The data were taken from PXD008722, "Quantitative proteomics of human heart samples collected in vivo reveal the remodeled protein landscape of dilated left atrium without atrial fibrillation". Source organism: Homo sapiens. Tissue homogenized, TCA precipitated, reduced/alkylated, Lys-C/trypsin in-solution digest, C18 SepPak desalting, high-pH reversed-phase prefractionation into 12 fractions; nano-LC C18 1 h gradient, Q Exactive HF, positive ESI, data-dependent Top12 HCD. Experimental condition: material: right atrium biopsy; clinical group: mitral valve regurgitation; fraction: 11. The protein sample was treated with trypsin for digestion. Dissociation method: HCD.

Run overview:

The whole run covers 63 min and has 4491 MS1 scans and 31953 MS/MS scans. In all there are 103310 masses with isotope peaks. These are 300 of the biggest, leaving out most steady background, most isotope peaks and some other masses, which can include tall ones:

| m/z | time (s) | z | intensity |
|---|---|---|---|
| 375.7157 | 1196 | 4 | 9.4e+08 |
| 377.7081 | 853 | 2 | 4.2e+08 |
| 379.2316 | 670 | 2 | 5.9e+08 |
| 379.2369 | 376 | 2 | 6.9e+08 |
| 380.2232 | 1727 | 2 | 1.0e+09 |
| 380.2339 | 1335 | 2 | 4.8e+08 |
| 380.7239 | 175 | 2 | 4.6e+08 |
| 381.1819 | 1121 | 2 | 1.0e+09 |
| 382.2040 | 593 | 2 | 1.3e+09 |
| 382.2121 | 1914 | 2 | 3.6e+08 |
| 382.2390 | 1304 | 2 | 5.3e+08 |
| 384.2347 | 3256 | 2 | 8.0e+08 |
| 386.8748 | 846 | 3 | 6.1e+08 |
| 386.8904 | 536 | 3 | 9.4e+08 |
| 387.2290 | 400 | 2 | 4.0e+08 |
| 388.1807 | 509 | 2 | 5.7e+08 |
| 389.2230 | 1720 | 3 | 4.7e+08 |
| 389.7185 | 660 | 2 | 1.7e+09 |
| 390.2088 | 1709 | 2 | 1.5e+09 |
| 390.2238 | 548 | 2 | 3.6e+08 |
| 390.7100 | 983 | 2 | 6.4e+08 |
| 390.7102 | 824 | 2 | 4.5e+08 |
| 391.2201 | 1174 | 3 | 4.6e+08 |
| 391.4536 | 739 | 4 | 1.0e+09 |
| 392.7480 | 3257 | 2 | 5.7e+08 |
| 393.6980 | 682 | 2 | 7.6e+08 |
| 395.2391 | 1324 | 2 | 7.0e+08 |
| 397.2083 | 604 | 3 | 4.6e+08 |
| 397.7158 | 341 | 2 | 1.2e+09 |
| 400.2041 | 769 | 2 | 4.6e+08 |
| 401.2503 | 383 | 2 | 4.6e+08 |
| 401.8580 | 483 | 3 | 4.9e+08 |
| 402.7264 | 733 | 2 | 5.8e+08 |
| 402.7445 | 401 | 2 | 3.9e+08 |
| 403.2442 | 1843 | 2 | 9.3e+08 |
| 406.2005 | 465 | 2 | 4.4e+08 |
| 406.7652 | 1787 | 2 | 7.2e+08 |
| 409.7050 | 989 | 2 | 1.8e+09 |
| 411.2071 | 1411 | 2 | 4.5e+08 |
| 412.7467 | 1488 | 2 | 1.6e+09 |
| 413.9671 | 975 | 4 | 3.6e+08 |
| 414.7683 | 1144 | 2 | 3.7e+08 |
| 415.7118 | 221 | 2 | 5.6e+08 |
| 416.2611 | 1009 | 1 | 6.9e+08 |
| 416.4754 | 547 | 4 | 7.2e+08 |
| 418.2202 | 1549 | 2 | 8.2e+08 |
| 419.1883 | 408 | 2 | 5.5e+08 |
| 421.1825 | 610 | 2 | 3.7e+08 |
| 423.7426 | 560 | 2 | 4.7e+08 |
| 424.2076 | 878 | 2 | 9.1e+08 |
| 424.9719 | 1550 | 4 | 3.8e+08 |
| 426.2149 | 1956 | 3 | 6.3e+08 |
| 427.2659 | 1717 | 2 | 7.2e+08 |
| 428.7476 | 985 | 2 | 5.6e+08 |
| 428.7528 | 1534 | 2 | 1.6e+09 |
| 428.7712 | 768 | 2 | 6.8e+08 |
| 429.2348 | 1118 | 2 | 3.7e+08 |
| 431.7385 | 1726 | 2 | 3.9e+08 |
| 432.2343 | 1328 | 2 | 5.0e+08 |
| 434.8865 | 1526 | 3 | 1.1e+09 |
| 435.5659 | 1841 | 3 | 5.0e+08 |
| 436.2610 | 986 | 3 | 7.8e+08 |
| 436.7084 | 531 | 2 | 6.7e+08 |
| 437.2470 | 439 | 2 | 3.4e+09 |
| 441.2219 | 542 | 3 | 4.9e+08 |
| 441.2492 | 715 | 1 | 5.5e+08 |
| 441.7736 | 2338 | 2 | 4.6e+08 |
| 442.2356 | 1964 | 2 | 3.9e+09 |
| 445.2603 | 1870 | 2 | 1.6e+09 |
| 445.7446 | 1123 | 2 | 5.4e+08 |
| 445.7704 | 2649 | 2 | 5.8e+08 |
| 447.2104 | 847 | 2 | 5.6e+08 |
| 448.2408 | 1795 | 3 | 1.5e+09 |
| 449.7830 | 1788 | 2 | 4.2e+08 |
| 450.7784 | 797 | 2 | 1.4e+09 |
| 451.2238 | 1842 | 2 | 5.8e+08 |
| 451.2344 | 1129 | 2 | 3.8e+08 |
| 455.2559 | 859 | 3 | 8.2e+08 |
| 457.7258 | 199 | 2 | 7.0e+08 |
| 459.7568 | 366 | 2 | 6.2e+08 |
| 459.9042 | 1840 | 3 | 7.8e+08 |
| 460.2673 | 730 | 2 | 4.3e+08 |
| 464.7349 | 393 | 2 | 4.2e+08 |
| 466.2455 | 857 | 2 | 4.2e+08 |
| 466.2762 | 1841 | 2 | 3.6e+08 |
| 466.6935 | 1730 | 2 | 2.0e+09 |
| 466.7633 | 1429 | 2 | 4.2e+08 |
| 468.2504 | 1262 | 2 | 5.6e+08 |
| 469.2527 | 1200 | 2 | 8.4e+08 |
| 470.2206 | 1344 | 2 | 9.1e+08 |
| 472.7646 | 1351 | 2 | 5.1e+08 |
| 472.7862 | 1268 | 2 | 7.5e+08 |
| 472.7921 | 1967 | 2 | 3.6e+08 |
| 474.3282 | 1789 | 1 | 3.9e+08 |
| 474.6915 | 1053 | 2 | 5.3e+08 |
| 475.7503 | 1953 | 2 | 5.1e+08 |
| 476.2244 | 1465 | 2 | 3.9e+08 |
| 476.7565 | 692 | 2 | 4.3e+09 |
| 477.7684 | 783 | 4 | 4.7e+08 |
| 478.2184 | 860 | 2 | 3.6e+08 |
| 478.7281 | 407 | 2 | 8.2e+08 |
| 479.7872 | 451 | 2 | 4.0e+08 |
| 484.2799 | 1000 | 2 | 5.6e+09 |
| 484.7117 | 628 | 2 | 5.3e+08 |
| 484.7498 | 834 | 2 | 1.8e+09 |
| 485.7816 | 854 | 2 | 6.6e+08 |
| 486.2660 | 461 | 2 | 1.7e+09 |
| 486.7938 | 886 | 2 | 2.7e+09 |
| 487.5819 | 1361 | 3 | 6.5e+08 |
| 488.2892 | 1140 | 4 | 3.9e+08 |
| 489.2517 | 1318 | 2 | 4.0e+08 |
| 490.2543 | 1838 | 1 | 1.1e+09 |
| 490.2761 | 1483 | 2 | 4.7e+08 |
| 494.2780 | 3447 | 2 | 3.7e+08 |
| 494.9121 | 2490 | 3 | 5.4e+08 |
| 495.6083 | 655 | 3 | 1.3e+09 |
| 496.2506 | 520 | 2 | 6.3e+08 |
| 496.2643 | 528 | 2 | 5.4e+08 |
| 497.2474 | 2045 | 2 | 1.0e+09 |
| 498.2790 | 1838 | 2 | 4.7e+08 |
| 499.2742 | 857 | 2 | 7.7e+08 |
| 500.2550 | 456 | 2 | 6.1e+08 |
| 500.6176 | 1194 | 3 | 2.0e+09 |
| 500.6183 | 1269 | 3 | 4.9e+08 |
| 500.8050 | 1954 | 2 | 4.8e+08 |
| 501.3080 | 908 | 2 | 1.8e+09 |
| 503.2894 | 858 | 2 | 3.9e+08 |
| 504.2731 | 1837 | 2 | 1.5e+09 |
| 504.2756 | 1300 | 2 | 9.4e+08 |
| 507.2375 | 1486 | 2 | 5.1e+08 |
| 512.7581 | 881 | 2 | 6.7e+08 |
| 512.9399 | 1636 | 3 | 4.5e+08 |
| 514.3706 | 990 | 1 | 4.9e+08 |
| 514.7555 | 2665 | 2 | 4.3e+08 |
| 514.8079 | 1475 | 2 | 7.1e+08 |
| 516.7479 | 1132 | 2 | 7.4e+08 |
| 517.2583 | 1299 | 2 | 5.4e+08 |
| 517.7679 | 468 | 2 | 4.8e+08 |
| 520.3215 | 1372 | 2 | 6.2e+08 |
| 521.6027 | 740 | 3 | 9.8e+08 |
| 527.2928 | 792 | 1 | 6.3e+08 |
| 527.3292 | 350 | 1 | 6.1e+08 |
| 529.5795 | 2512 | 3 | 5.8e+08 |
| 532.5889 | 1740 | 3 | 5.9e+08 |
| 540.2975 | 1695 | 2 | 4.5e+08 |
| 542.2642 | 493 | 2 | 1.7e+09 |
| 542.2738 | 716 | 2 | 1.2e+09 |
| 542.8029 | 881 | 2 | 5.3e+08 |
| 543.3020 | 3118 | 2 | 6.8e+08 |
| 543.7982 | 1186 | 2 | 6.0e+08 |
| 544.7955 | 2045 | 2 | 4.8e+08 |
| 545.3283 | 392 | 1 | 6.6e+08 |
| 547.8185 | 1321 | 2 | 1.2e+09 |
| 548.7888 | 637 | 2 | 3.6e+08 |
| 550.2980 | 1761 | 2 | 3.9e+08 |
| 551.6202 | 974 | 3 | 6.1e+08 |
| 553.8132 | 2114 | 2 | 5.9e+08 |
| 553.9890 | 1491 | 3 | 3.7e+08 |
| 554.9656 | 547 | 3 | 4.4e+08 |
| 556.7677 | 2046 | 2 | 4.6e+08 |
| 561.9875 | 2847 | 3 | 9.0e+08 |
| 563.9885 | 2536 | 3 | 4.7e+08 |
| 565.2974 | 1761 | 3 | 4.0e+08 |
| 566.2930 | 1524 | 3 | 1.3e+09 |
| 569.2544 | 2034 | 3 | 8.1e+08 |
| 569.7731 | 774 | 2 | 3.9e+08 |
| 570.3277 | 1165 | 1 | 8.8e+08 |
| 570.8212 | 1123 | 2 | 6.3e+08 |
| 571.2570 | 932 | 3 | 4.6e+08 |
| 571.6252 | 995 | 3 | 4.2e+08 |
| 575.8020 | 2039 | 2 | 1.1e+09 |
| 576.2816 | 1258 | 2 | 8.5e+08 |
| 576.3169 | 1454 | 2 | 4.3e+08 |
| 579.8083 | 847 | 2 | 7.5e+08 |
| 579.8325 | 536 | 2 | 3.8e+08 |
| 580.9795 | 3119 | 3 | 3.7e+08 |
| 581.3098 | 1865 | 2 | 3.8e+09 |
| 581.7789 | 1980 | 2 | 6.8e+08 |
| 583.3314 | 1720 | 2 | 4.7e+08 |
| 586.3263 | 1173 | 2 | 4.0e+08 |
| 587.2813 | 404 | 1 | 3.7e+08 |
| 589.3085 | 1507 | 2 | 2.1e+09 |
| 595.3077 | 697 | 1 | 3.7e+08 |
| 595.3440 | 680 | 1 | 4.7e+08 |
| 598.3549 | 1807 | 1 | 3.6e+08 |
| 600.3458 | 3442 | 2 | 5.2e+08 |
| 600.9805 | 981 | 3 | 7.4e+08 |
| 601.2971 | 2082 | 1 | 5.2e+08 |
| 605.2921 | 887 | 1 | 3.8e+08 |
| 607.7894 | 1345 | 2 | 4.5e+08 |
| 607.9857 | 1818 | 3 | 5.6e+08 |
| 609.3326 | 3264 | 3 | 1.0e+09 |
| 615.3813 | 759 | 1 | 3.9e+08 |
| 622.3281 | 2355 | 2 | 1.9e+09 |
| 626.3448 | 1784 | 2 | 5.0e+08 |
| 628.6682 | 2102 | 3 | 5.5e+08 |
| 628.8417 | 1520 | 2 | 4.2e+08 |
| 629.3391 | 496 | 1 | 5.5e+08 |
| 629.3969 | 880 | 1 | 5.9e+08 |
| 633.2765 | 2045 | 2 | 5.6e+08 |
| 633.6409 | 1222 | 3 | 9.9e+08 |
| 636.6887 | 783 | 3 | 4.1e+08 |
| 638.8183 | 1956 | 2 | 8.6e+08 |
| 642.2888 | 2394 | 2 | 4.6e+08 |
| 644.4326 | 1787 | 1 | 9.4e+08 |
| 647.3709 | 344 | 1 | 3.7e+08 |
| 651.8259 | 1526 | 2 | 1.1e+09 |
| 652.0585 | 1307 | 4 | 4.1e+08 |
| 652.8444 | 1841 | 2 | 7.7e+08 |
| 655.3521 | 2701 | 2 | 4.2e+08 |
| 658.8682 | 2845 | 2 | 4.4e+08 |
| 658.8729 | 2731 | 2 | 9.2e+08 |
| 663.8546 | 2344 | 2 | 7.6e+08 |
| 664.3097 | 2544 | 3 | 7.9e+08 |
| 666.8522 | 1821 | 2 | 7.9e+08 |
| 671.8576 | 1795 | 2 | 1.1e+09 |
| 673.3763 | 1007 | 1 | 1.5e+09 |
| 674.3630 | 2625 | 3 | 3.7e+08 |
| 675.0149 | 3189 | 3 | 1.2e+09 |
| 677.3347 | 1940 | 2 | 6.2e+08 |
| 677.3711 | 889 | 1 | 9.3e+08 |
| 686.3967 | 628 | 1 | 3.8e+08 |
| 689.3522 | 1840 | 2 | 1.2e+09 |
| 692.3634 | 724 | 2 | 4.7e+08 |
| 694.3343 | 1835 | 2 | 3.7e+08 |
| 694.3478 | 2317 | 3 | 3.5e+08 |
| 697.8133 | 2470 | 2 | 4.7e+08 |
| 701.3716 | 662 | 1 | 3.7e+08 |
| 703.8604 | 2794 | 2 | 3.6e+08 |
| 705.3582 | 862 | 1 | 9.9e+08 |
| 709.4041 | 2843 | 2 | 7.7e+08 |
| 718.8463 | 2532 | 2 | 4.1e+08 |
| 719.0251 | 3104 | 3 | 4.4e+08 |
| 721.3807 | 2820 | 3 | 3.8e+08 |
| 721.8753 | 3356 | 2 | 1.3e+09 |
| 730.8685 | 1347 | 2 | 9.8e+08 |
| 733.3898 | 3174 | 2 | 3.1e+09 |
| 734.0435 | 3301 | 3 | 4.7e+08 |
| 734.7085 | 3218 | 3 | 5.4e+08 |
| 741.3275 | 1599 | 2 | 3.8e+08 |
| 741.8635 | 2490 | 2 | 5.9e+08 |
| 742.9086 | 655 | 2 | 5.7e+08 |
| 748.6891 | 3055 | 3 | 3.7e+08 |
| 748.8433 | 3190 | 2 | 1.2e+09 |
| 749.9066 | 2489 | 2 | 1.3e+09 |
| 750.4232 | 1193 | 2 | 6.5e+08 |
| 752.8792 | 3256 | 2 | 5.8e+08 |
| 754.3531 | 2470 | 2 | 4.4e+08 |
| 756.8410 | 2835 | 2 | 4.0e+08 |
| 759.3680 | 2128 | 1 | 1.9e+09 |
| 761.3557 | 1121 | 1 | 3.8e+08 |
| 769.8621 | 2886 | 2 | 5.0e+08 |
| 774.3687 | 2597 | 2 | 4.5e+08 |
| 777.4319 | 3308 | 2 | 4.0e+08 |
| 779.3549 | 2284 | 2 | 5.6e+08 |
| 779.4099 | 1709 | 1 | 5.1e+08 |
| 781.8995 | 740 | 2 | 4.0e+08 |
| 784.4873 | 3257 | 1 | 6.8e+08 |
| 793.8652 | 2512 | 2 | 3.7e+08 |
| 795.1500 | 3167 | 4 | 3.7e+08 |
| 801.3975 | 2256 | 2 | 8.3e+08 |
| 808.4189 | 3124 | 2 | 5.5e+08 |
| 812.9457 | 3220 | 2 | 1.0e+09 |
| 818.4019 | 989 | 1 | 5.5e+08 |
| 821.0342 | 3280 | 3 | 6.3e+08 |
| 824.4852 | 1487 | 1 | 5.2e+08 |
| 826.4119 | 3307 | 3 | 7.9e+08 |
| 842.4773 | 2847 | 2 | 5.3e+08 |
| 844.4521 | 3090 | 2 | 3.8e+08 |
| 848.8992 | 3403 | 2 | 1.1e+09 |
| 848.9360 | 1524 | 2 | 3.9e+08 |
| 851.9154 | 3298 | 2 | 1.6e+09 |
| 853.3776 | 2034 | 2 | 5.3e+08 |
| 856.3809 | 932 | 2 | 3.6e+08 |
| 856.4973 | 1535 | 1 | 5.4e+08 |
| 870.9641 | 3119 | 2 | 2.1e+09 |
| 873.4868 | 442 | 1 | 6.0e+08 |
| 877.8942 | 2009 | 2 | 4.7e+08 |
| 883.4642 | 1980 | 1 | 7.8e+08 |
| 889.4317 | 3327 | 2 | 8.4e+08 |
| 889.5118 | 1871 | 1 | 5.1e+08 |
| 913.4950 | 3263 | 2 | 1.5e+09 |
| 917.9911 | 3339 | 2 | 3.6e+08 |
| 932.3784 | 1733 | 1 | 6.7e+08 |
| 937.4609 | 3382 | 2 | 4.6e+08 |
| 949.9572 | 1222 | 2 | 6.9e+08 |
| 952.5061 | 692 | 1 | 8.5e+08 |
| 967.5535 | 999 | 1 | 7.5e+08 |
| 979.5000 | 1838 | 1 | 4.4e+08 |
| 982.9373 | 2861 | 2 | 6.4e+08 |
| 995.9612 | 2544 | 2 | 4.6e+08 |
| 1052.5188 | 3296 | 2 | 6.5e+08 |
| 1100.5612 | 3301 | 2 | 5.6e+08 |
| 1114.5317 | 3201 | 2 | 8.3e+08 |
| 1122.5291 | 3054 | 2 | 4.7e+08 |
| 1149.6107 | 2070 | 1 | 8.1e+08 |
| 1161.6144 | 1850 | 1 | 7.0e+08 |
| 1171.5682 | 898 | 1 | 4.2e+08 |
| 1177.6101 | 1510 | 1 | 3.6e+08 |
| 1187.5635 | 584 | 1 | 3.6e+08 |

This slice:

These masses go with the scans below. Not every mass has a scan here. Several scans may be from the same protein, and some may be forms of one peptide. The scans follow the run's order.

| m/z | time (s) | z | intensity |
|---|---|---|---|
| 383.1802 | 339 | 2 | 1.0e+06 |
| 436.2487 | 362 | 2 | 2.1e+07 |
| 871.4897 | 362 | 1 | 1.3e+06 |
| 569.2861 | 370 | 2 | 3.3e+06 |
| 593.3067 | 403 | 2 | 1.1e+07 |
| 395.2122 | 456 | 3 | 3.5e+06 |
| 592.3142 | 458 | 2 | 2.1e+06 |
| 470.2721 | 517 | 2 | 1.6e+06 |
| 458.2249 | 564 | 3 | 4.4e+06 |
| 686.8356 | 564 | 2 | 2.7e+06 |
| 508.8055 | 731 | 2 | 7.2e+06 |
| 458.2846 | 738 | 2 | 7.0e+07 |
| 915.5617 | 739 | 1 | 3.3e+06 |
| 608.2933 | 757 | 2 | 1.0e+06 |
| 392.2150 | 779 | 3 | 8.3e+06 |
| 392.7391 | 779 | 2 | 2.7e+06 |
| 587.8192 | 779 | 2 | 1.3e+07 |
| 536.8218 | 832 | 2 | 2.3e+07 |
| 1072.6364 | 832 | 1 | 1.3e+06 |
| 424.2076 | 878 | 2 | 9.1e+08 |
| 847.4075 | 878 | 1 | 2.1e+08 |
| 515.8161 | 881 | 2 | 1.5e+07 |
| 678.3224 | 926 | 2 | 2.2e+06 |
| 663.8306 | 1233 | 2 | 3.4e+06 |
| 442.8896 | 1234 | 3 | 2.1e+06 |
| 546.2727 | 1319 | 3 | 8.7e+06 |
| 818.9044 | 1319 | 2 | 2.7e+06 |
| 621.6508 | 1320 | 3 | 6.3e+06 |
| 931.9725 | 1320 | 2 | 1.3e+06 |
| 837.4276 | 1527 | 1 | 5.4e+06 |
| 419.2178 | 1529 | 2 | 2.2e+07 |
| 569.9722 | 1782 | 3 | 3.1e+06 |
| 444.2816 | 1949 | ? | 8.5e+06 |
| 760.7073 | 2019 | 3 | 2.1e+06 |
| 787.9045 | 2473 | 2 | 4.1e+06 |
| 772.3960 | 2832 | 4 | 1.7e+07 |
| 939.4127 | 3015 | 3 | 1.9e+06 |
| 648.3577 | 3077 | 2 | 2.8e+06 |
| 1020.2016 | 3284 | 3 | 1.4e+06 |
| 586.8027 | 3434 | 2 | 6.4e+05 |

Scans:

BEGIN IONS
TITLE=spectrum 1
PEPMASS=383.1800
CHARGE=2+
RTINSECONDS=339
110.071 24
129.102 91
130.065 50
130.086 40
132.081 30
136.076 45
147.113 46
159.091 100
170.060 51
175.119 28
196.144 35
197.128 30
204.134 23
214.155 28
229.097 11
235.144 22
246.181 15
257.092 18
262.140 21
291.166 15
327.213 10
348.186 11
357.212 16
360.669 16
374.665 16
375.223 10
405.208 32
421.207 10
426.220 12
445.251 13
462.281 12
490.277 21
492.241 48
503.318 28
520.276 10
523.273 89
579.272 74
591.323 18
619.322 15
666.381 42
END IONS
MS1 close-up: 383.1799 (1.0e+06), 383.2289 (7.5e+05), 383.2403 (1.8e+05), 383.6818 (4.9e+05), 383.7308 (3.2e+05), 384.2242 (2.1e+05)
Candidates, best first: {"WSSGGSGK": 0.99}
Protein: Golgi to ER traffic protein 4 homolog (GET4, Q7L5D6)
Ion assignments: 147.113 y1+; 204.134 y2+; 291.166 y3+; 348.186 y4+; 405.208 y5+; 492.241 y6+; 579.272 y7+; 129.102 y1-H2O+; 130.086 y1-NH3+; 374.665 parent-NH3++; 159.091 imm W

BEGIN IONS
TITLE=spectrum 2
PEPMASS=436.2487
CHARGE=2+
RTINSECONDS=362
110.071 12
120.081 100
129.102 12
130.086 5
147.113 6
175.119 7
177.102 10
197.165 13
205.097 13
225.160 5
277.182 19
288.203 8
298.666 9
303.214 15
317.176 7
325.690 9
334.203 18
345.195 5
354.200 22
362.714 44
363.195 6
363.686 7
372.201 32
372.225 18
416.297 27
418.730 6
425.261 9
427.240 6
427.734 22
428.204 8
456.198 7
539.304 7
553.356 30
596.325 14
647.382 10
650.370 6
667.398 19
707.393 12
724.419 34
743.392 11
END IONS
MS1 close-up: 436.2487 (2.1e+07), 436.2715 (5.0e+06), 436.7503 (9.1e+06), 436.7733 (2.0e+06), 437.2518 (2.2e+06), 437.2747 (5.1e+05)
Candidates, best first: {"FGNHIRK": 0.99}
Protein: Carnitine O-palmitoyltransferase 1, muscle isoform (CPT1B, Q92523)
Ion assignments: 147.113 y1+; 303.214 y2+; 416.297 y3+; 553.356 y4+; 277.182 y4++; 667.398 y5+; 334.203 y5++; 724.419 y6+; 362.714 y6++; 205.097 b2+; 456.198 b4+; 363.195 b6++; 129.102 y1-H2O+; 130.086 y1-NH3+; 650.370 y5-NH3+; 325.690 y5-NH3++; 707.393 y6-NH3+; 354.200 y6-NH3++; 177.102 a2+; 428.204 a4+; 427.240 parent-H2O++; 427.734 parent-NH3++; 110.071 imm H; 120.081 imm F

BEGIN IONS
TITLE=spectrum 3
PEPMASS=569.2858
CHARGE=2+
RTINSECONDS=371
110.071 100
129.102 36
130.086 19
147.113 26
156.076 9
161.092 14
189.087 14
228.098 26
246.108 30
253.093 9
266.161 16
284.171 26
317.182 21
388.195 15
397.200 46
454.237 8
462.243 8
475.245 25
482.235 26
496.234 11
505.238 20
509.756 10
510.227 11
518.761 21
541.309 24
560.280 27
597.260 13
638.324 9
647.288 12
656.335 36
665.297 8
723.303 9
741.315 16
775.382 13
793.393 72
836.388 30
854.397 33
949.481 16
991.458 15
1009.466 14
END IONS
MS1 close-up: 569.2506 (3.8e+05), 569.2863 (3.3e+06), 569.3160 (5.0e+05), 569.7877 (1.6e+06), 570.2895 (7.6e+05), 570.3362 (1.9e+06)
Candidates, best first: {"TSGVHDGSLHK": 0.99}
Protein: Inactive serine protease PAMR1 (PAMR1, Q6UXH9)
Ion assignments: 147.113 y1+; 284.171 y2+; 541.309 y5+; 656.335 y6+; 793.393 y7+; 397.200 y7++; 949.481 y9+; 475.245 y9++; 518.761 y10++; 189.087 b2+; 246.108 b3+; 482.235 b5+; 597.260 b6+; 741.315 b8+; 854.397 b9+; 991.458 b10+; 496.234 b10++; 129.102 y1-H2O+; 130.086 y1-NH3+; 266.161 y2-H2O+; 638.324 y6-H2O+; 775.382 y7-H2O+; 388.195 y7-H2O++; 509.756 y10-H2O++; 228.098 b3-H2O+; 723.303 b8-H2O+; 836.388 b9-H2O+; 161.092 a2+; 454.237 a5+; 560.280 parent-H2O++; 253.093 internal-HD; 110.071 imm H

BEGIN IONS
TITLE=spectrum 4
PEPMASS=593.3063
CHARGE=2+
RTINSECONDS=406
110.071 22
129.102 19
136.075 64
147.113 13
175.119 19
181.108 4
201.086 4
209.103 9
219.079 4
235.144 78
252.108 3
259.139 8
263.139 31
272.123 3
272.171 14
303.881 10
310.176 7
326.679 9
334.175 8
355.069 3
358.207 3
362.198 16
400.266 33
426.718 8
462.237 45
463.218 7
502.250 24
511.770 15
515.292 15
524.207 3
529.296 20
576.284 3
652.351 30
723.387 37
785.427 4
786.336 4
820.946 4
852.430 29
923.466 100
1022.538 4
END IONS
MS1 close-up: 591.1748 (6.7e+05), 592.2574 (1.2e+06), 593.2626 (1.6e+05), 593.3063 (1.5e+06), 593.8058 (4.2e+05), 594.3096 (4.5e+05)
Candidates, best first: unidentified

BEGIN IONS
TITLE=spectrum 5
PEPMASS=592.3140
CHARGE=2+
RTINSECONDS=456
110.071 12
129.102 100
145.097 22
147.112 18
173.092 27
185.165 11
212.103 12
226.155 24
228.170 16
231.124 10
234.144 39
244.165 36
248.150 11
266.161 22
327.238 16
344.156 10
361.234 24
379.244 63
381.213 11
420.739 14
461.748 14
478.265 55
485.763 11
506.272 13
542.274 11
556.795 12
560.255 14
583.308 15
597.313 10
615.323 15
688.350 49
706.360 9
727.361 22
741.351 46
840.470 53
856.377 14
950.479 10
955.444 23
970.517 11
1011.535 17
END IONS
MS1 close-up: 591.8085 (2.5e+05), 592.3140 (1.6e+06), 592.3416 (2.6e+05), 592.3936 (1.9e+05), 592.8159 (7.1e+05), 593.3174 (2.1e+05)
Candidates, best first: {"ATGNPKHPFSK": 0.99}
Protein: Insulin-degrading enzyme (IDE, P14735)
Ion assignments: 147.112 y1+; 234.144 y2+; 381.213 y3+; 478.265 y4+; 615.323 y5+; 840.470 y7+; 420.739 y7++; 1011.535 y9+; 506.272 y9++; 556.795 y10++; 173.092 b2+; 344.156 b4+; 706.360 b7+; 950.479 b9+; 129.102 y1-H2O+; 597.313 y5-H2O+; 212.103 b3-H2O+; 688.350 b7-H2O+; 145.097 a2+; 583.308 parent-H2O++; 226.155 internal-PK; 266.161 internal-KH; 110.071 imm H

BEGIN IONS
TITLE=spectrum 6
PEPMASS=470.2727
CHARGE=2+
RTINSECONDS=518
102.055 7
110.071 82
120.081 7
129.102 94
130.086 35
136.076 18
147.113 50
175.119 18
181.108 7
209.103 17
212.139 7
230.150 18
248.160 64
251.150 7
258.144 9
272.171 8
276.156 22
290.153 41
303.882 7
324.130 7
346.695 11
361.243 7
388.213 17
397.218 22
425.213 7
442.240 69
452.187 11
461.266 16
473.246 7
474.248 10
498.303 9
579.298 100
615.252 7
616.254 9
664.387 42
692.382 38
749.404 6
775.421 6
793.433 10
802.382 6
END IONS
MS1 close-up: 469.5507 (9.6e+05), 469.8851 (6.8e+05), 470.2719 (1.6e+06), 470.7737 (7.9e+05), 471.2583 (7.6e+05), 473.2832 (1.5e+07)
Candidates, best first: {"RIGN[+0.9840]HITK": 0.95}
Protein: Insulin-degrading enzyme (IDE, P14735)
Ion assignments: 147.113 y1+; 248.160 y2+; 361.243 y3+; 498.303 y4+; 442.240 b4+; 579.298 b5+; 290.153 b5++; 692.382 b6+; 346.695 b6++; 793.433 b7+; 397.218 b7++; 129.102 y1-H2O+; 130.086 y1-NH3+; 230.150 y2-H2O+; 425.213 b4-NH3+; 775.421 b7-H2O+; 388.213 b7-H2O++; 664.387 a6+; 461.266 parent-H2O++; 251.150 internal-HI; 110.071 imm H

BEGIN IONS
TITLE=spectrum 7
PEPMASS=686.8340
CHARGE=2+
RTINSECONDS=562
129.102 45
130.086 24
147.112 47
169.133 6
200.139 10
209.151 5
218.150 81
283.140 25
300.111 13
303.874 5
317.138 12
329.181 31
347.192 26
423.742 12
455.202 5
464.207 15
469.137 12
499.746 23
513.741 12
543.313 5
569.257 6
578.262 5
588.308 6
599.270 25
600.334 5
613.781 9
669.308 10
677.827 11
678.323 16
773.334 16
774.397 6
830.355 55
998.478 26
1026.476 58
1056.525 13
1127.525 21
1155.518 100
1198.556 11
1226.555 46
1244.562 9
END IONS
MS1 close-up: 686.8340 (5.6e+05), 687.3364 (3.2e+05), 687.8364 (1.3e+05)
Candidates, best first: {"C[+57.0215]RGPQSSGPVEAK": 0.99}
Protein: Alpha-protein kinase 3 (ALPK3, Q96L96)
Ion assignments: 147.112 y1+; 218.150 y2+; 347.192 y3+; 543.313 y5+; 600.334 y6+; 774.397 y8+; 1056.525 y11+; 317.138 b2+; 599.270 b5+; 773.334 b7+; 830.355 b8+; 464.207 b9++; 1026.476 b10+; 513.741 b10++; 1155.518 b11+; 578.262 b11++; 1226.555 b12+; 613.781 b12++; 129.102 y1-H2O+; 130.086 y1-NH3+; 200.139 y2-H2O+; 329.181 y3-H2O+; 300.111 b2-NH3+; 455.202 b9-H2O++; 569.257 b11-H2O++; 998.478 a10+; 1127.525 a11+; 1198.556 a12+; 677.827 parent-H2O++; 678.323 parent-NH3++; 283.140 internal-GPQ

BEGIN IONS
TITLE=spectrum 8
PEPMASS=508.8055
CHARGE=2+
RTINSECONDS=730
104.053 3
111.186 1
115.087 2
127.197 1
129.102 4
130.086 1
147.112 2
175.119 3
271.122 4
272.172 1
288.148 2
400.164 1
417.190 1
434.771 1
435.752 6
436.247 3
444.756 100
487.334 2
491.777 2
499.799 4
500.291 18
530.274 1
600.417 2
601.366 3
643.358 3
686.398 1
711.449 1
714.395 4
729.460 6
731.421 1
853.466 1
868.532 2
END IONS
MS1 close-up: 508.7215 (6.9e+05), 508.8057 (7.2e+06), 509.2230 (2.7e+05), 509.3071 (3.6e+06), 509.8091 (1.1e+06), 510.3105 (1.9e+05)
Candidates, best first: {"MRELLARK": 0.99}
Protein: Stress-70 protein, mitochondrial (HSPA9, P38646)
Ion assignments: 147.112 y1+; 487.334 y4+; 600.417 y5+; 729.460 y6+; 288.148 b2+; 417.190 b3+; 530.274 b4+; 643.358 b5+; 714.395 b6+; 435.752 b7++; 129.102 y1-H2O+; 130.086 y1-NH3+; 711.449 y6-H2O+; 868.532 y7-NH3+; 434.771 y7-NH3++; 271.122 b2-NH3+; 400.164 b3-NH3+; 853.466 b7-NH3+; 686.398 a6+; 499.799 parent-H2O++; 500.291 parent-NH3++; 104.053 imm M

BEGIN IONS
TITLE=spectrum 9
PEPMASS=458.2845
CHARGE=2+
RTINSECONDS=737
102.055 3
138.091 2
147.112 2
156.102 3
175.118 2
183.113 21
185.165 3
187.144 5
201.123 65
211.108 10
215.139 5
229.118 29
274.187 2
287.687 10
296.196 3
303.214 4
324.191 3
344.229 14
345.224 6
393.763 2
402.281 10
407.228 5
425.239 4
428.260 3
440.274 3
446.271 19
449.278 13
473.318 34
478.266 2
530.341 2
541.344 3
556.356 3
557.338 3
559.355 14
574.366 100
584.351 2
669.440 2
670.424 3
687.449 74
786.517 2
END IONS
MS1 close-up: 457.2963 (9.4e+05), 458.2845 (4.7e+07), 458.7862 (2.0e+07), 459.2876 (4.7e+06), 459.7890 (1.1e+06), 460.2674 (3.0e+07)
Candidates, best first: {"EVITAVRK": 0.99}
Protein: Collagen alpha-3(VI) chain (COL6A3, P12111)
Ion assignments: 147.112 y1+; 303.214 y2+; 402.281 y3+; 473.318 y4+; 574.366 y5+; 287.687 y5++; 687.449 y6+; 344.229 y6++; 786.517 y7+; 393.763 y7++; 229.118 b2+; 556.356 y5-H2O+; 557.338 y5-NH3+; 669.440 y6-H2O+; 670.424 y6-NH3+; 211.108 b2-H2O+; 324.191 b3-H2O+; 425.239 b4-H2O+; 102.055 a1+; 201.123 a2+; 449.278 parent-H2O++; 187.144 internal-IT-CO; 215.139 internal-IT; 428.260 internal-TAVR

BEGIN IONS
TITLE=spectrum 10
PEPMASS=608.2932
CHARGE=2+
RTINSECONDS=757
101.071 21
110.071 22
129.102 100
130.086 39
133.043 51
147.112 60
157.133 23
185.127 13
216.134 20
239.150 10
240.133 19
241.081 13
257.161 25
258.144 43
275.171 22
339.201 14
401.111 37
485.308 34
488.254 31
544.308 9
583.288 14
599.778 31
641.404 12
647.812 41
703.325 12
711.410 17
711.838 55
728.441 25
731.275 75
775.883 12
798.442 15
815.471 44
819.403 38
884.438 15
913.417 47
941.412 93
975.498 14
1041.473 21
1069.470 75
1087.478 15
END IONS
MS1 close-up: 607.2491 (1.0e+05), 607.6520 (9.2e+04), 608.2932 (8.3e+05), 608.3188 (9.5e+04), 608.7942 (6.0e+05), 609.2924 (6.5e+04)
Candidates, best first: {"[-17.0265]-QEC[+57.0215]SSRPLQK": 0.99}
Protein: E3 ubiquitin-protein ligase TRIM63 (TRIM63, Q969Q1)
Ion assignments: 147.112 y1+; 275.171 y2+; 485.308 y4+; 641.404 y5+; 728.441 y6+; 815.471 y7+; 975.498 y8+; 488.254 y8++; 241.081 b2+; 401.111 b3+; 731.275 b6+; 941.412 b8+; 1069.470 b9+; 129.102 y1-H2O+; 130.086 y1-NH3+; 257.161 y2-H2O+; 258.144 y2-NH3+; 711.410 y6-NH3+; 798.442 y7-NH3+; 913.417 a8+; 1041.473 a9+; 599.778 parent-NH3++; 339.201 internal-PLQ; 101.071 imm Q; 133.043 imm C(cam)

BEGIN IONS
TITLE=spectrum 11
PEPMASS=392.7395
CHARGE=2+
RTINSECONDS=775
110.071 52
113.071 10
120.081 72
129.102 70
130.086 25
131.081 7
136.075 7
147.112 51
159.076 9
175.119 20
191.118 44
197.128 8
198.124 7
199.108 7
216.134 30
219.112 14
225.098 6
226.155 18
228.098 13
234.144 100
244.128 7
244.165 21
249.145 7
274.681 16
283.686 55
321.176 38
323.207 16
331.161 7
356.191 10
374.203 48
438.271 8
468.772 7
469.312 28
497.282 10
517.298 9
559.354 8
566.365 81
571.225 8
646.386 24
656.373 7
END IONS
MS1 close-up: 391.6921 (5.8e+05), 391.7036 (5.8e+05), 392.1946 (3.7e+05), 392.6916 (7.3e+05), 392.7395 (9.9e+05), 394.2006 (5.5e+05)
Candidates, best first: {"FAPPKPK": 0.95}
Protein: Alpha-protein kinase 3 (ALPK3, Q96L96)
Ion assignments: 147.112 y1+; 244.165 y2+; 469.312 y4+; 566.365 y5+; 283.686 y5++; 219.112 b2+; 129.102 y1-H2O+; 130.086 y1-NH3+; 226.155 y2-H2O+; 191.118 a2+; 323.207 internal-PPK; 120.081 imm F

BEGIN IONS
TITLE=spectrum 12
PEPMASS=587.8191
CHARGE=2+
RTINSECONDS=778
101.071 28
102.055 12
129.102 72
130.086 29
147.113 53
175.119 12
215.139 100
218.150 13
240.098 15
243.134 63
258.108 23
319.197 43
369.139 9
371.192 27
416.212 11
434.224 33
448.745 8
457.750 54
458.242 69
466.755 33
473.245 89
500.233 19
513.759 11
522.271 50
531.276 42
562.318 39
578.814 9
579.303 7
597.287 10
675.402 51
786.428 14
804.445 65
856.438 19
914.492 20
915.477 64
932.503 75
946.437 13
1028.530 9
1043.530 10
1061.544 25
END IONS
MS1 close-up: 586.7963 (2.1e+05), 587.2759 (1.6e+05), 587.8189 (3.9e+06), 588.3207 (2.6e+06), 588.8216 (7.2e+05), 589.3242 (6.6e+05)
Candidates, best first: {"LEQELKDTAK": 0.99}
Protein: DCN1-like protein 2 (DCUN1D2, Q6PH85)
Ion assignments: 147.113 y1+; 218.150 y2+; 319.197 y3+; 434.224 y4+; 562.318 y5+; 675.402 y6+; 804.445 y7+; 932.503 y8+; 466.755 y8++; 1061.544 y9+; 531.276 y9++; 243.134 b2+; 371.192 b3+; 500.233 b4+; 856.438 b7+; 1028.530 b9+; 129.102 y1-H2O+; 130.086 y1-NH3+; 416.212 y4-H2O+; 786.428 y7-H2O+; 914.492 y8-H2O+; 915.477 y8-NH3+; 457.750 y8-H2O++; 458.242 y8-NH3++; 1043.530 y9-H2O+; 522.271 y9-H2O++; 215.139 a2+; 578.814 parent-H2O++; 579.303 parent-NH3++; 240.098 internal-EQ-H2O; 258.108 internal-EQ; 101.071 imm Q; 102.055 imm E

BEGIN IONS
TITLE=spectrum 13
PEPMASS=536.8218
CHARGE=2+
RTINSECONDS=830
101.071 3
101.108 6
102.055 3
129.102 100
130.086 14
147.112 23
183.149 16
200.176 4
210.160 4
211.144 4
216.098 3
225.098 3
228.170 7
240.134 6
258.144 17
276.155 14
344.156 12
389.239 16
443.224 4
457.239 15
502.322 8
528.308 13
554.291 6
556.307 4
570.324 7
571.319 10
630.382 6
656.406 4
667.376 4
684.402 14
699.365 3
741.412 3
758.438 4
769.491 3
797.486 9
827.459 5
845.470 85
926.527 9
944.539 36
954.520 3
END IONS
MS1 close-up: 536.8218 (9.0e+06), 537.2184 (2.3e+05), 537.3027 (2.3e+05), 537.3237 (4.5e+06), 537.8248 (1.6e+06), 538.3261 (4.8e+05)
Candidates, best first: {"KVSQQILEK": 0.99}
Protein: Complex I assembly factor ACAD9, mitochondrial (ACAD9, Q9H845)
Ion assignments: 147.112 y1+; 276.155 y2+; 389.239 y3+; 502.322 y4+; 630.382 y5+; 758.438 y6+; 845.470 y7+; 944.539 y8+; 228.170 b2+; 571.319 b5+; 684.402 b6+; 797.486 b7+; 926.527 b8+; 129.102 y1-H2O+; 130.086 y1-NH3+; 258.144 y2-H2O+; 741.412 y6-NH3+; 827.459 y7-H2O+; 210.160 b2-H2O+; 211.144 b2-NH3+; 554.291 b5-NH3+; 667.376 b6-NH3+; 101.108 a1+; 200.176 a2+; 656.406 a6+; 769.491 a7+; 528.308 parent-NH3++; 216.098 internal-SQ; 344.156 internal-SQQ; 443.224 internal-VSQQ; 457.239 internal-SQQI; 101.071 imm Q; 102.055 imm E

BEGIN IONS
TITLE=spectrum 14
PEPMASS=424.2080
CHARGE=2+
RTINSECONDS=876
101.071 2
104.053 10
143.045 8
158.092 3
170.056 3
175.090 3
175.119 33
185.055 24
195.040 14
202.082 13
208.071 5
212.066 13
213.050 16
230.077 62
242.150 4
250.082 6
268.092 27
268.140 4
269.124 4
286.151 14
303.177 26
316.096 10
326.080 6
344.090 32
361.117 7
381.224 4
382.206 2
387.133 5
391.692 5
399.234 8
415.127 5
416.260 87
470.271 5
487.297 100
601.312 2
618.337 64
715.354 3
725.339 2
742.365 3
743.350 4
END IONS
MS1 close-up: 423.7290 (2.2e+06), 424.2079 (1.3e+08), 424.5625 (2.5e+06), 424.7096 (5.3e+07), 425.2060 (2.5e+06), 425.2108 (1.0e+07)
Candidates, best first: {"DNMALQR": 0.99}
Protein: Stress-70 protein, mitochondrial (HSPA9, P38646)
Ion assignments: 175.119 y1+; 303.177 y2+; 416.260 y3+; 487.297 y4+; 618.337 y5+; 230.077 b2+; 361.117 b3+; 158.092 y1-NH3+; 286.151 y2-NH3+; 399.234 y3-NH3+; 470.271 y4-NH3+; 601.312 y5-NH3+; 715.354 y6-NH3+; 212.066 b2-H2O+; 213.050 b2-NH3+; 344.090 b3-NH3+; 415.127 b4-NH3+; 202.082 a2+; 242.150 internal-LQ; 101.071 imm Q; 104.053 imm M

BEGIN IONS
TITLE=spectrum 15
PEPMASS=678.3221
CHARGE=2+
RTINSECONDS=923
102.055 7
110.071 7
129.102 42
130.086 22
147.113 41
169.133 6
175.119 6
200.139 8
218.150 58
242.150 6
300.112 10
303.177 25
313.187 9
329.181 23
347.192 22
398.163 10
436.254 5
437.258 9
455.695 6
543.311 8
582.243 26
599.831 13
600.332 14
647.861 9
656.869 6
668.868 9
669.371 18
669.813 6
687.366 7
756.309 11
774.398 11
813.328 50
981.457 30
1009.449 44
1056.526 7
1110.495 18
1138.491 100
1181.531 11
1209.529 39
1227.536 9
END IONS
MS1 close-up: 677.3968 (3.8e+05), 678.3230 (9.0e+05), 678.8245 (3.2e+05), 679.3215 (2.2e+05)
Against scan 7, the neutral mass is about 17.02 Da lighter. The peaks in common include scan 7's y1+, y2+, y3+, y5+, y6+, y8+ and y11+. Moved by the same mass, divided by the ion's charge: that scan's b2+ to 300.112, b5+ to 582.243, b7+ to 756.309, b8+ to 813.328, b9++ to 455.695.
Candidates, best first: {"C[+39.9949]RGPQSSGPVEAK": 0.75, "something unlisted": 0.25}
Protein: Alpha-protein kinase 3 (ALPK3, Q96L96), if the peptide is right
Ion assignments: 147.113 y1+; 218.150 y2+; 347.192 y3+; 543.311 y5+; 600.332 y6+; 687.366 y7+; 774.398 y8+; 1056.526 y11+; 300.112 b2+; 582.243 b5+; 756.309 b7+; 813.328 b8+; 455.695 b9++; 1009.449 b10+; 1138.491 b11+; 1209.529 b12+; 129.102 y1-H2O+; 130.086 y1-NH3+; 200.139 y2-H2O+; 329.181 y3-H2O+; 398.163 b8-H2O++; 981.457 a10+; 1110.495 a11+; 1181.531 a12+; 669.813 parent-NH3++; 102.055 imm E

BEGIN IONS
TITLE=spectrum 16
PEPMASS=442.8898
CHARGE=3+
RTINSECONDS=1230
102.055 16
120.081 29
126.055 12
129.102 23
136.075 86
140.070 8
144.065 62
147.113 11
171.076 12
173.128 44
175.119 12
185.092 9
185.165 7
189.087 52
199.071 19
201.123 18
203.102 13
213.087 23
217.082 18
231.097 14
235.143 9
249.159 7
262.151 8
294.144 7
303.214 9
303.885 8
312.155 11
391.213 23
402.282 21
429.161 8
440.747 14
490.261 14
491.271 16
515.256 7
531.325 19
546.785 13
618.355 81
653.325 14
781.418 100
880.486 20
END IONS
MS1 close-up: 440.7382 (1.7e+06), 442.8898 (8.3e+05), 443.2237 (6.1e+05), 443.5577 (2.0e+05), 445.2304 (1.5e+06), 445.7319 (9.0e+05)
Candidates, best first: {"DTETVYSEVRK": 0.99}
Protein: Platelet endothelial cell adhesion molecule (PECAM1, P16284)
Ion assignments: 147.113 y1+; 303.214 y2+; 402.282 y3+; 531.325 y4+; 618.355 y5+; 781.418 y6+; 391.213 y6++; 880.486 y7+; 440.747 y7++; 491.271 y8++; 217.082 b2+; 129.102 y1-H2O+; 546.785 y9-H2O++; 199.071 b2-H2O+; 429.161 b4-H2O+; 189.087 a2+; 173.128 internal-TV-CO; 201.123 internal-TV; 203.102 internal-TE-CO; 213.087 internal-TE-H2O; 231.097 internal-TE; 102.055 imm E; 136.075 imm Y

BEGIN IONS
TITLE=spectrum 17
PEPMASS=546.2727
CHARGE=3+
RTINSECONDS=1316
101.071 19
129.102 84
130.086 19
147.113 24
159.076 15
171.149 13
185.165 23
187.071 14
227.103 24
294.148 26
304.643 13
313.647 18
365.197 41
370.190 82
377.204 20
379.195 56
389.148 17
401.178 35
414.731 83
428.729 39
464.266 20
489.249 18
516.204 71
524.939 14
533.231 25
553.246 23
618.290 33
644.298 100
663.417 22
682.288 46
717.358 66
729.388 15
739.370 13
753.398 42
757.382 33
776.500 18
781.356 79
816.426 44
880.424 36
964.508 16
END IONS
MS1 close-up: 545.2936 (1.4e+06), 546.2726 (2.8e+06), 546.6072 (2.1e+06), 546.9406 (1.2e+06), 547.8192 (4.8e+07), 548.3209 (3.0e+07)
Candidates, best first: {"REDDKLVVEC[+57.0215]VM[+15.9949]K": 0.99}
Protein: Fatty acid-binding protein, adipocyte (FABP4, P15090)
Ion assignments: 147.113 y1+; 294.148 y2+; 553.246 y4+; 682.288 y5+; 781.356 y6+; 880.424 y7+; 401.178 b3+; 516.204 b4+; 644.298 b5+; 757.382 b6+; 379.195 b6++; 428.729 b7++; 129.102 y1-H2O+; 130.086 y1-NH3+; 489.249 y4-CH4SO+; 618.290 y5-CH4SO+; 717.358 y6-CH4SO+; 816.426 y7-CH4SO+; 313.647 b5-H2O++; 739.370 b6-H2O+; 370.190 b6-H2O++; 729.388 a6+; 524.939 parent-CH4SO+++; 389.148 internal-VEC[+57.0215]

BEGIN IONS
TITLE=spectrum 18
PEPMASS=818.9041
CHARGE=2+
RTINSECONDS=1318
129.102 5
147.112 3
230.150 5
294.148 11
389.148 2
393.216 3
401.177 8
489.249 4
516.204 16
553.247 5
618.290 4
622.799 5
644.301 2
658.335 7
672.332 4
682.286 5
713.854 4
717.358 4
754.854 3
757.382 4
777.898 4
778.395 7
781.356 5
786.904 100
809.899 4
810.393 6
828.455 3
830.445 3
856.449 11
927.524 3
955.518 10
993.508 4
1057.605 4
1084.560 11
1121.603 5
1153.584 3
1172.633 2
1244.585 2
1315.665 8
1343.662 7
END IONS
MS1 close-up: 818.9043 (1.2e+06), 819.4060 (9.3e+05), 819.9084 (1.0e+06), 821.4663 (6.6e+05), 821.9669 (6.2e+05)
The same neutral mass as scan 17, at another charge and at about the same time. Shared peaks include that scan's b4+, b5+, b6+, y1+, y2+, y4+, y5+ and y6+.
Candidates, best first: {"REDDKLVVEC[+57.0215]VM[+15.9949]K": 0.99}
Protein: Fatty acid-binding protein, adipocyte (FABP4, P15090)
Ion assignments: 147.112 y1+; 294.148 y2+; 393.216 y3+; 553.247 y4+; 682.286 y5+; 781.356 y6+; 993.508 y8+; 1121.603 y9+; 401.177 b3+; 516.204 b4+; 644.301 b5+; 757.382 b6+; 856.449 b7+; 955.518 b8+; 1084.560 b9+; 1244.585 b10+; 622.799 b10++; 1343.662 b11+; 672.332 b11++; 129.102 y1-H2O+; 230.150 y2-CH4SO+; 489.249 y4-CH4SO+; 618.290 y5-CH4SO+; 717.358 y6-CH4SO+; 1057.605 y9-CH4SO+; 1172.633 y10-CH4SO+; 828.455 a7+; 927.524 a8+; 1315.665 a11+; 786.904 parent-CH4SO++; 809.899 parent-H2O++; 810.393 parent-NH3++; 389.148 internal-VEC[+57.0215]

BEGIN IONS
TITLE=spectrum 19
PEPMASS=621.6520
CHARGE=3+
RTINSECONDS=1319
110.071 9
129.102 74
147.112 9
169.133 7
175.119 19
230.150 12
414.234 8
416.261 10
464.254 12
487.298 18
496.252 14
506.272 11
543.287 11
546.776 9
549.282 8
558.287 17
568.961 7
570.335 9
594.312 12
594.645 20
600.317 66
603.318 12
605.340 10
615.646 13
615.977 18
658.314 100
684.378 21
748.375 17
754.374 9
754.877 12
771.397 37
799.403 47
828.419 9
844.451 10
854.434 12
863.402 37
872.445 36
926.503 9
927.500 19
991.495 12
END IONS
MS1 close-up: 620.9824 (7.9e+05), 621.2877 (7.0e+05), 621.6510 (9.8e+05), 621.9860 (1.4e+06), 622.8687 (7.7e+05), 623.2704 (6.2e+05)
Against scan 14, this peptide measures about 1015.53 Da heavier. The peaks in common include scan 14's y1+, y3+ and y4+.
Candidates, best first: {"RETGVDLTKDNM[+15.9949]ALQR": 0.99}
Protein: Stress-70 protein, mitochondrial (HSPA9, P38646)
Ion assignments: 175.119 y1+; 416.261 y3+; 487.298 y4+; 748.375 y6+; 863.402 y7+; 991.495 y8+; 496.252 y8++; 546.776 y9++; 603.318 y10++; 543.287 b5+; 658.314 b6+; 771.397 b7+; 872.445 b8+; 558.287 b10++; 570.335 y5-CH4SO+; 684.378 y6-CH4SO+; 799.403 y7-CH4SO+; 927.500 y8-CH4SO+; 464.254 y8-CH4SO++; 594.312 y10-H2O++; 754.374 b7-NH3+; 854.434 b8-H2O+; 549.282 b10-H2O++; 844.451 a8+; 600.317 parent-CH4SO+++; 615.646 parent-H2O+++; 615.977 parent-NH3+++; 230.150 internal-TK

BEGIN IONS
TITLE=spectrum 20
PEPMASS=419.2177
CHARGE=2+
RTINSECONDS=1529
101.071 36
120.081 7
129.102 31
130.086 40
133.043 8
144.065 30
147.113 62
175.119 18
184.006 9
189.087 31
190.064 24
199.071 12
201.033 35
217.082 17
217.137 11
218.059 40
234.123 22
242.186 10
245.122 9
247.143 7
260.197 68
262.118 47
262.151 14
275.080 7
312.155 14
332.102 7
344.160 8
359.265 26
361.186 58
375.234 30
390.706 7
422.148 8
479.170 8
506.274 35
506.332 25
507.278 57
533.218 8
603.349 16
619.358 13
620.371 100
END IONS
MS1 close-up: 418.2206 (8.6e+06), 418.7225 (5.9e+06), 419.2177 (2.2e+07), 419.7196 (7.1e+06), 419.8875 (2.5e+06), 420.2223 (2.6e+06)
Candidates, best first: {"GC[+57.0215]NFVLK": 0.99}
Protein: 4'-phosphopantetheine phosphatase (PANK4, Q9NVE7)
Ion assignments: 147.113 y1+; 260.197 y2+; 359.265 y3+; 506.332 y4+; 620.371 y5+; 390.706 y6++; 218.059 b2+; 332.102 b3+; 479.170 b4+; 129.102 y1-H2O+; 130.086 y1-NH3+; 242.186 y2-H2O+; 603.349 y5-NH3+; 190.064 a2+; 234.123 internal-NF-CO; 247.143 internal-FV; 262.118 internal-NF; 275.080 internal-C[+57.0215]N; 361.186 internal-NFV; 422.148 internal-C[+57.0215]NF; 120.081 imm F; 133.043 imm C(cam)

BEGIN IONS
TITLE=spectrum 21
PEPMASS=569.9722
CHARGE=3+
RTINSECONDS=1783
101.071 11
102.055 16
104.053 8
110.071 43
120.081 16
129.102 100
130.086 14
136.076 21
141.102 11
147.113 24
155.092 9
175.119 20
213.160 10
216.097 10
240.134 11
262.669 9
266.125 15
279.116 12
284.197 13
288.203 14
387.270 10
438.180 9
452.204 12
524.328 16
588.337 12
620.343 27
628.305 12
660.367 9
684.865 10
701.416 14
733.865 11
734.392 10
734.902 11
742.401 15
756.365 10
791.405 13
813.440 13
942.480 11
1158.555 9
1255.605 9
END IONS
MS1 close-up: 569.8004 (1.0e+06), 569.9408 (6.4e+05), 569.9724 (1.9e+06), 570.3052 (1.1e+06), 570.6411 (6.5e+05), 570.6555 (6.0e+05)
Candidates, best first: {"LKVDKEDVM[+15.9949]TC[+57.0215]LIK": 0.60, "something unlisted": 0.40}
Protein: 4'-phosphopantetheine phosphatase (PANK4, Q9NVE7), if the peptide is right
Ion assignments: 147.113 y1+; 733.865 y12++; 129.102 y1-H2O+; 130.086 y1-NH3+; 1158.555 b10-NH3+; 102.055 imm E; 104.053 imm M

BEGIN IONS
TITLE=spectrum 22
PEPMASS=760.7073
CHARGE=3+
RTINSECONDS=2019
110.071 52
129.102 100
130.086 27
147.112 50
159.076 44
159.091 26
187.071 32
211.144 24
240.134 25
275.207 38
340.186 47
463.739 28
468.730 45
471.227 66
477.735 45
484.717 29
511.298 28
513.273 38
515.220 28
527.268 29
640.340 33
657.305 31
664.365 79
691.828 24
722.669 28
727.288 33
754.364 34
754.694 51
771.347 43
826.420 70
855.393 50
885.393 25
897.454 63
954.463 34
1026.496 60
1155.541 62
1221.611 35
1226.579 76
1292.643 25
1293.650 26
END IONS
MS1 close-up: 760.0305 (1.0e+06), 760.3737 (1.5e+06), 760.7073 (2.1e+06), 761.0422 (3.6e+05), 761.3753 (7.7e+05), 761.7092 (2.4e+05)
Candidates, best first: {"DADGRPDKVVAEEAWENHLK selected as M+1": 0.99}
Protein: Ubiquitin carboxyl-terminal hydrolase 15 (USP15, Q9Y4E8)
Ion assignments: 147.112 y1+; 511.298 y4+; 640.340 y5+; 826.420 y6+; 897.454 y7+; 1026.496 y8+; 1155.541 y9+; 1226.579 y10+; 187.071 b2+; 515.220 b5+; 855.393 b8+; 954.463 b9+; 477.735 b9++; 527.268 b10++; 691.828 b13++; 129.102 y1-H2O+; 130.086 y1-NH3+; 468.730 b9-H2O++; 159.076 a2+; 754.364 parent-H2O+++; 754.694 parent-NH3+++; 110.071 imm H; 159.091 imm W

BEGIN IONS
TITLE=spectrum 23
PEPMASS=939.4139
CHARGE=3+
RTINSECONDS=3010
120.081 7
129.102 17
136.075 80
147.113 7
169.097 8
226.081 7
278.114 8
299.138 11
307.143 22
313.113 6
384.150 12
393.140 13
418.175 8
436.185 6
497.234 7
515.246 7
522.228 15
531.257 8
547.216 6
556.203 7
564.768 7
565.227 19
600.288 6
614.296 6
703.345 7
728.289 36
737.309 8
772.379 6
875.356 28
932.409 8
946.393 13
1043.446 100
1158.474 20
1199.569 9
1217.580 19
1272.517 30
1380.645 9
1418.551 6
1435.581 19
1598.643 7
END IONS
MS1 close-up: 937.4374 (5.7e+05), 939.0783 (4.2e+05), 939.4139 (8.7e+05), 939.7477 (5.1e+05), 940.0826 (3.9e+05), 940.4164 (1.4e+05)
Candidates, best first: {"ENSALKEC[+57.0215]LTAYYNDPAFYEEC[+57.0215]K selected as M+1": 0.99}
Protein: COX assembly mitochondrial protein homolog (CMC1, Q7Z7K0)
Ion assignments: 147.113 y1+; 307.143 y2+; 436.185 y3+; 565.227 y4+; 728.289 y5+; 875.356 y6+; 946.393 y7+; 1043.446 y8+; 522.228 y8++; 1158.474 y9+; 1272.517 y10+; 1435.581 y11+; 1598.643 y12+; 515.246 b5+; 772.379 b7+; 932.409 b8+; 1217.580 b11+; 1380.645 b12+; 129.102 y1-H2O+; 418.175 y3-H2O+; 547.216 y4-H2O+; 1418.551 y11-NH3+; 226.081 b2-H2O+; 313.113 b3-H2O+; 384.150 b4-H2O+; 497.234 b5-H2O+; 564.768 b10-H2O++; 1199.569 b11-H2O+; 600.288 b11-H2O++; 169.097 internal-PA; 278.114 internal-YN; 393.140 internal-YND; 531.257 internal-LKEC[+57.0215]; 556.203 internal-YYND; 737.309 internal-PAFYEE; 120.081 imm F; 136.075 imm Y

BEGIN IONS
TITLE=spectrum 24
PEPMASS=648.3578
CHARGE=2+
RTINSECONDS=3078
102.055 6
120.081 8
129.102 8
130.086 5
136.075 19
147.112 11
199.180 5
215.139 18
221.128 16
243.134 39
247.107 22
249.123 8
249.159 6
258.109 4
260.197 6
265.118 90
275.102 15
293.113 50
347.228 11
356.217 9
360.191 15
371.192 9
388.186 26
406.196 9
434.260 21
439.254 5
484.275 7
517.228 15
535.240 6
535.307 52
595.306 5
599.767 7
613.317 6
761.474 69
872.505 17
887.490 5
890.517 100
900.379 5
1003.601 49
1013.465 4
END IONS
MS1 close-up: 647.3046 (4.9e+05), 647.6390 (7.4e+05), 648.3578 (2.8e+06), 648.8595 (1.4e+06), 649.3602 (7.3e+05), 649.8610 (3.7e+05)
Candidates, best first: {"EYIEIITSSIK": 0.99}
Protein: Protein BRICK1 (BRK1, Q8WUW1)
Ion assignments: 147.112 y1+; 260.197 y2+; 347.228 y3+; 434.260 y4+; 535.307 y5+; 761.474 y7+; 890.517 y8+; 1003.601 y9+; 293.113 b2+; 406.196 b3+; 535.240 b4+; 129.102 y1-H2O+; 130.086 y1-NH3+; 872.505 y8-H2O+; 275.102 b2-H2O+; 388.186 b3-H2O+; 517.228 b4-H2O+; 102.055 a1+; 265.118 a2+; 215.139 internal-IT; 243.134 internal-IE; 356.217 internal-IEI; 136.075 imm Y

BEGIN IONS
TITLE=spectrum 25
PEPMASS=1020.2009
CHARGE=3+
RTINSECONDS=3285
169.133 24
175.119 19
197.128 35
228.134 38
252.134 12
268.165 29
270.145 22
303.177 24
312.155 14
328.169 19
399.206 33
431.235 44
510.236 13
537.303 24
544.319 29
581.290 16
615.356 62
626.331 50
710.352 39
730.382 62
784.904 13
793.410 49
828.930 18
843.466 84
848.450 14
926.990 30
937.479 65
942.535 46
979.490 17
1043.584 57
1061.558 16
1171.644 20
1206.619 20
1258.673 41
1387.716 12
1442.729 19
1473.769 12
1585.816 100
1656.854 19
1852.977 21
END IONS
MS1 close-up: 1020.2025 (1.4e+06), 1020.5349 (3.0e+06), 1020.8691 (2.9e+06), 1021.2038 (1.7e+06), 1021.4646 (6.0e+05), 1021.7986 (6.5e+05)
Candidates, best first: {"VQPVMAPDVPATPVAPTESQTVLDALQQR": 0.99}
Protein: Coiled-coil and C2 domain-containing protein 1B (CC2D1B, Q5T0F9)
Ion assignments: 175.119 y1+; 303.177 y2+; 431.235 y3+; 544.319 y4+; 615.356 y5+; 730.382 y6+; 843.466 y7+; 942.535 y8+; 1043.584 y9+; 1171.644 y10+; 1258.673 y11+; 1387.716 y12+; 1585.816 y14+; 793.410 y14++; 1656.854 y15+; 828.930 y15++; 1852.977 y17+; 926.990 y17++; 1061.558 y20++; 228.134 b2+; 626.331 b6+; 937.479 b9+; 1206.619 b12+; 1473.769 b15+; 784.904 y14-NH3++; 169.133 internal-PV-CO; 197.128 internal-PV; 252.134 internal-PAT-H2O; 268.165 internal-VPA; 270.145 internal-PAT; 312.155 internal-PDV; 328.169 internal-PVM; 399.206 internal-PVMA; 537.303 internal-PATPVA; 581.290 internal-PDVPAT

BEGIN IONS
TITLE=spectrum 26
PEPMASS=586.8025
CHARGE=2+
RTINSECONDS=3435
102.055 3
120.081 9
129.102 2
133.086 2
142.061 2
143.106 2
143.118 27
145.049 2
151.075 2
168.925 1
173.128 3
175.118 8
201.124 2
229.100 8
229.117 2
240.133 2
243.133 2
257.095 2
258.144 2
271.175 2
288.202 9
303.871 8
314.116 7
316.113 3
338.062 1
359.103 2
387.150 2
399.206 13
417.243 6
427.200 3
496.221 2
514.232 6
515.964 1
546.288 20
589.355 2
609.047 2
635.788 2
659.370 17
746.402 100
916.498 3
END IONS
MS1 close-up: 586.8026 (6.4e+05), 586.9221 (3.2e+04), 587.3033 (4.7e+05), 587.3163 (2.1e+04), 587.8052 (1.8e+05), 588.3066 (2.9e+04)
Candidates, best first: {"C[+39.9949]LGISLEELR": 0.75, "something unlisted": 0.25}
Protein: N-acetylgalactosamine kinase (GALK2, Q01415), if the peptide is right
Ion assignments: 175.118 y1+; 288.202 y2+; 417.243 y3+; 546.288 y4+; 659.370 y5+; 746.402 y6+; 916.498 y8+; 257.095 b2+; 314.116 b3+; 427.200 b4+; 514.232 b5+; 271.175 y2-NH3+; 496.221 b5-H2O+; 229.100 a2+; 399.206 a4+; 173.128 internal-IS-CO; 201.124 internal-IS; 240.133 internal-GIS-H2O; 243.133 internal-LE; 258.144 internal-GIS; 102.055 imm E

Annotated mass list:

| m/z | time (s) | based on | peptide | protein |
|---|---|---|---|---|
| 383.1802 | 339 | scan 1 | WSSGGSGK | GET4 |
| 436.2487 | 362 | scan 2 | FGNHIRK | CPT1B |
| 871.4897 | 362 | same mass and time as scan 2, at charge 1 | FGNHIRK | CPT1B |
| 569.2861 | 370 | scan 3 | TSGVHDGSLHK | PAMR1 |
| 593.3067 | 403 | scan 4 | unlabelled | - |
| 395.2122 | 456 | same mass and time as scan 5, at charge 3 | ATGNPKHPFSK | IDE |
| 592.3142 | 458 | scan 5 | ATGNPKHPFSK | IDE |
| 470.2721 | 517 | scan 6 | RIGN[+0.9840]HITK | IDE |
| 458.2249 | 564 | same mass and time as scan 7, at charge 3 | C[+57.0215]RGPQSSGPVEAK | ALPK3 |
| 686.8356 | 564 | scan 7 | C[+57.0215]RGPQSSGPVEAK | ALPK3 |
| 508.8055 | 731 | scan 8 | MRELLARK | HSPA9 |
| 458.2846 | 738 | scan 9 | EVITAVRK | COL6A3 |
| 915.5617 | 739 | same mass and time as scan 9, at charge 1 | EVITAVRK | COL6A3 |
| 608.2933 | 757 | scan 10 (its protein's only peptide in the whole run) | [-17.0265]-QEC[+57.0215]SSRPLQK | TRIM63 (rests on one peptide) |
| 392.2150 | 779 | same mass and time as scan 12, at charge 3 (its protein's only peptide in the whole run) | LEQELKDTAK | DCUN1D2 (rests on one peptide) |
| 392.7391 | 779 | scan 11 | FAPPKPK | ALPK3 |
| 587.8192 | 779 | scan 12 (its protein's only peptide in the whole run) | LEQELKDTAK | DCUN1D2 (rests on one peptide) |
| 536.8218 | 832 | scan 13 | KVSQQILEK | ACAD9 |
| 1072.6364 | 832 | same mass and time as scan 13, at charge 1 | KVSQQILEK | ACAD9 |
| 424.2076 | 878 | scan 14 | DNMALQR | HSPA9 |
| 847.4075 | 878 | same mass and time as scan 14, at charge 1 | DNMALQR | HSPA9 |
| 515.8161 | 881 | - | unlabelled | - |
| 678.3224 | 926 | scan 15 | C[+39.9949]RGPQSSGPVEAK (uncertain) | ALPK3, if the peptide is right |
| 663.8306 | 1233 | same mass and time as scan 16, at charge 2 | DTETVYSEVRK | PECAM1 |
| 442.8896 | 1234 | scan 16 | DTETVYSEVRK | PECAM1 |
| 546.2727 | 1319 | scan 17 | REDDKLVVEC[+57.0215]VM[+15.9949]K | FABP4 |
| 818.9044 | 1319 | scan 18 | REDDKLVVEC[+57.0215]VM[+15.9949]K | FABP4 |
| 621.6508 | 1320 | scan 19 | RETGVDLTKDNM[+15.9949]ALQR | HSPA9 |
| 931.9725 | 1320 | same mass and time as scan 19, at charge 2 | RETGVDLTKDNM[+15.9949]ALQR | HSPA9 |
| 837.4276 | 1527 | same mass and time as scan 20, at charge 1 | GC[+57.0215]NFVLK | PANK4 |
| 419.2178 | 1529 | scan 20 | GC[+57.0215]NFVLK | PANK4 |
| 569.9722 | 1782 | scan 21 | LKVDKEDVM[+15.9949]TC[+57.0215]LIK (uncertain) | PANK4, if the peptide is right |
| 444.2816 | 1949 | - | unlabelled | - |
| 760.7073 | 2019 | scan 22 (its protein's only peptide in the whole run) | DADGRPDKVVAEEAWENHLK selected as M+1 | USP15 (rests on one peptide) |
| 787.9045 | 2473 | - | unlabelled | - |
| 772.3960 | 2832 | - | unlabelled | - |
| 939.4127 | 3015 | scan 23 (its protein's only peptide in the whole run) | ENSALKEC[+57.0215]LTAYYNDPAFYEEC[+57.0215]K selected as M+1 | CMC1 (rests on one peptide) |
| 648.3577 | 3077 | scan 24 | EYIEIITSSIK | BRK1 |
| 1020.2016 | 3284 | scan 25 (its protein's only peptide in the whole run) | VQPVMAPDVPATPVAPTESQTVLDALQQR | CC2D1B (rests on one peptide) |
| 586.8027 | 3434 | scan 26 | C[+39.9949]LGISLEELR (uncertain) | GALK2, if the peptide is right |

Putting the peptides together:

- Scans 5 and 6: 2 peptides of Insulin-degrading enzyme (IDE, P14735). These scans cover residues 49-56 and 207-217 of its 1019 residues.
- Scans 7 and 11: 2 peptides of Alpha-protein kinase 3 (ALPK3, Q96L96). These scans cover residues 483-489 and 818-830 of its 1705 residues. Scan 15 may belong here too.
- Scans 8, 14 and 19: 3 peptides of Stress-70 protein, mitochondrial (HSPA9, P38646). These scans cover residues 292-307 and 618-625 of its 679 residues.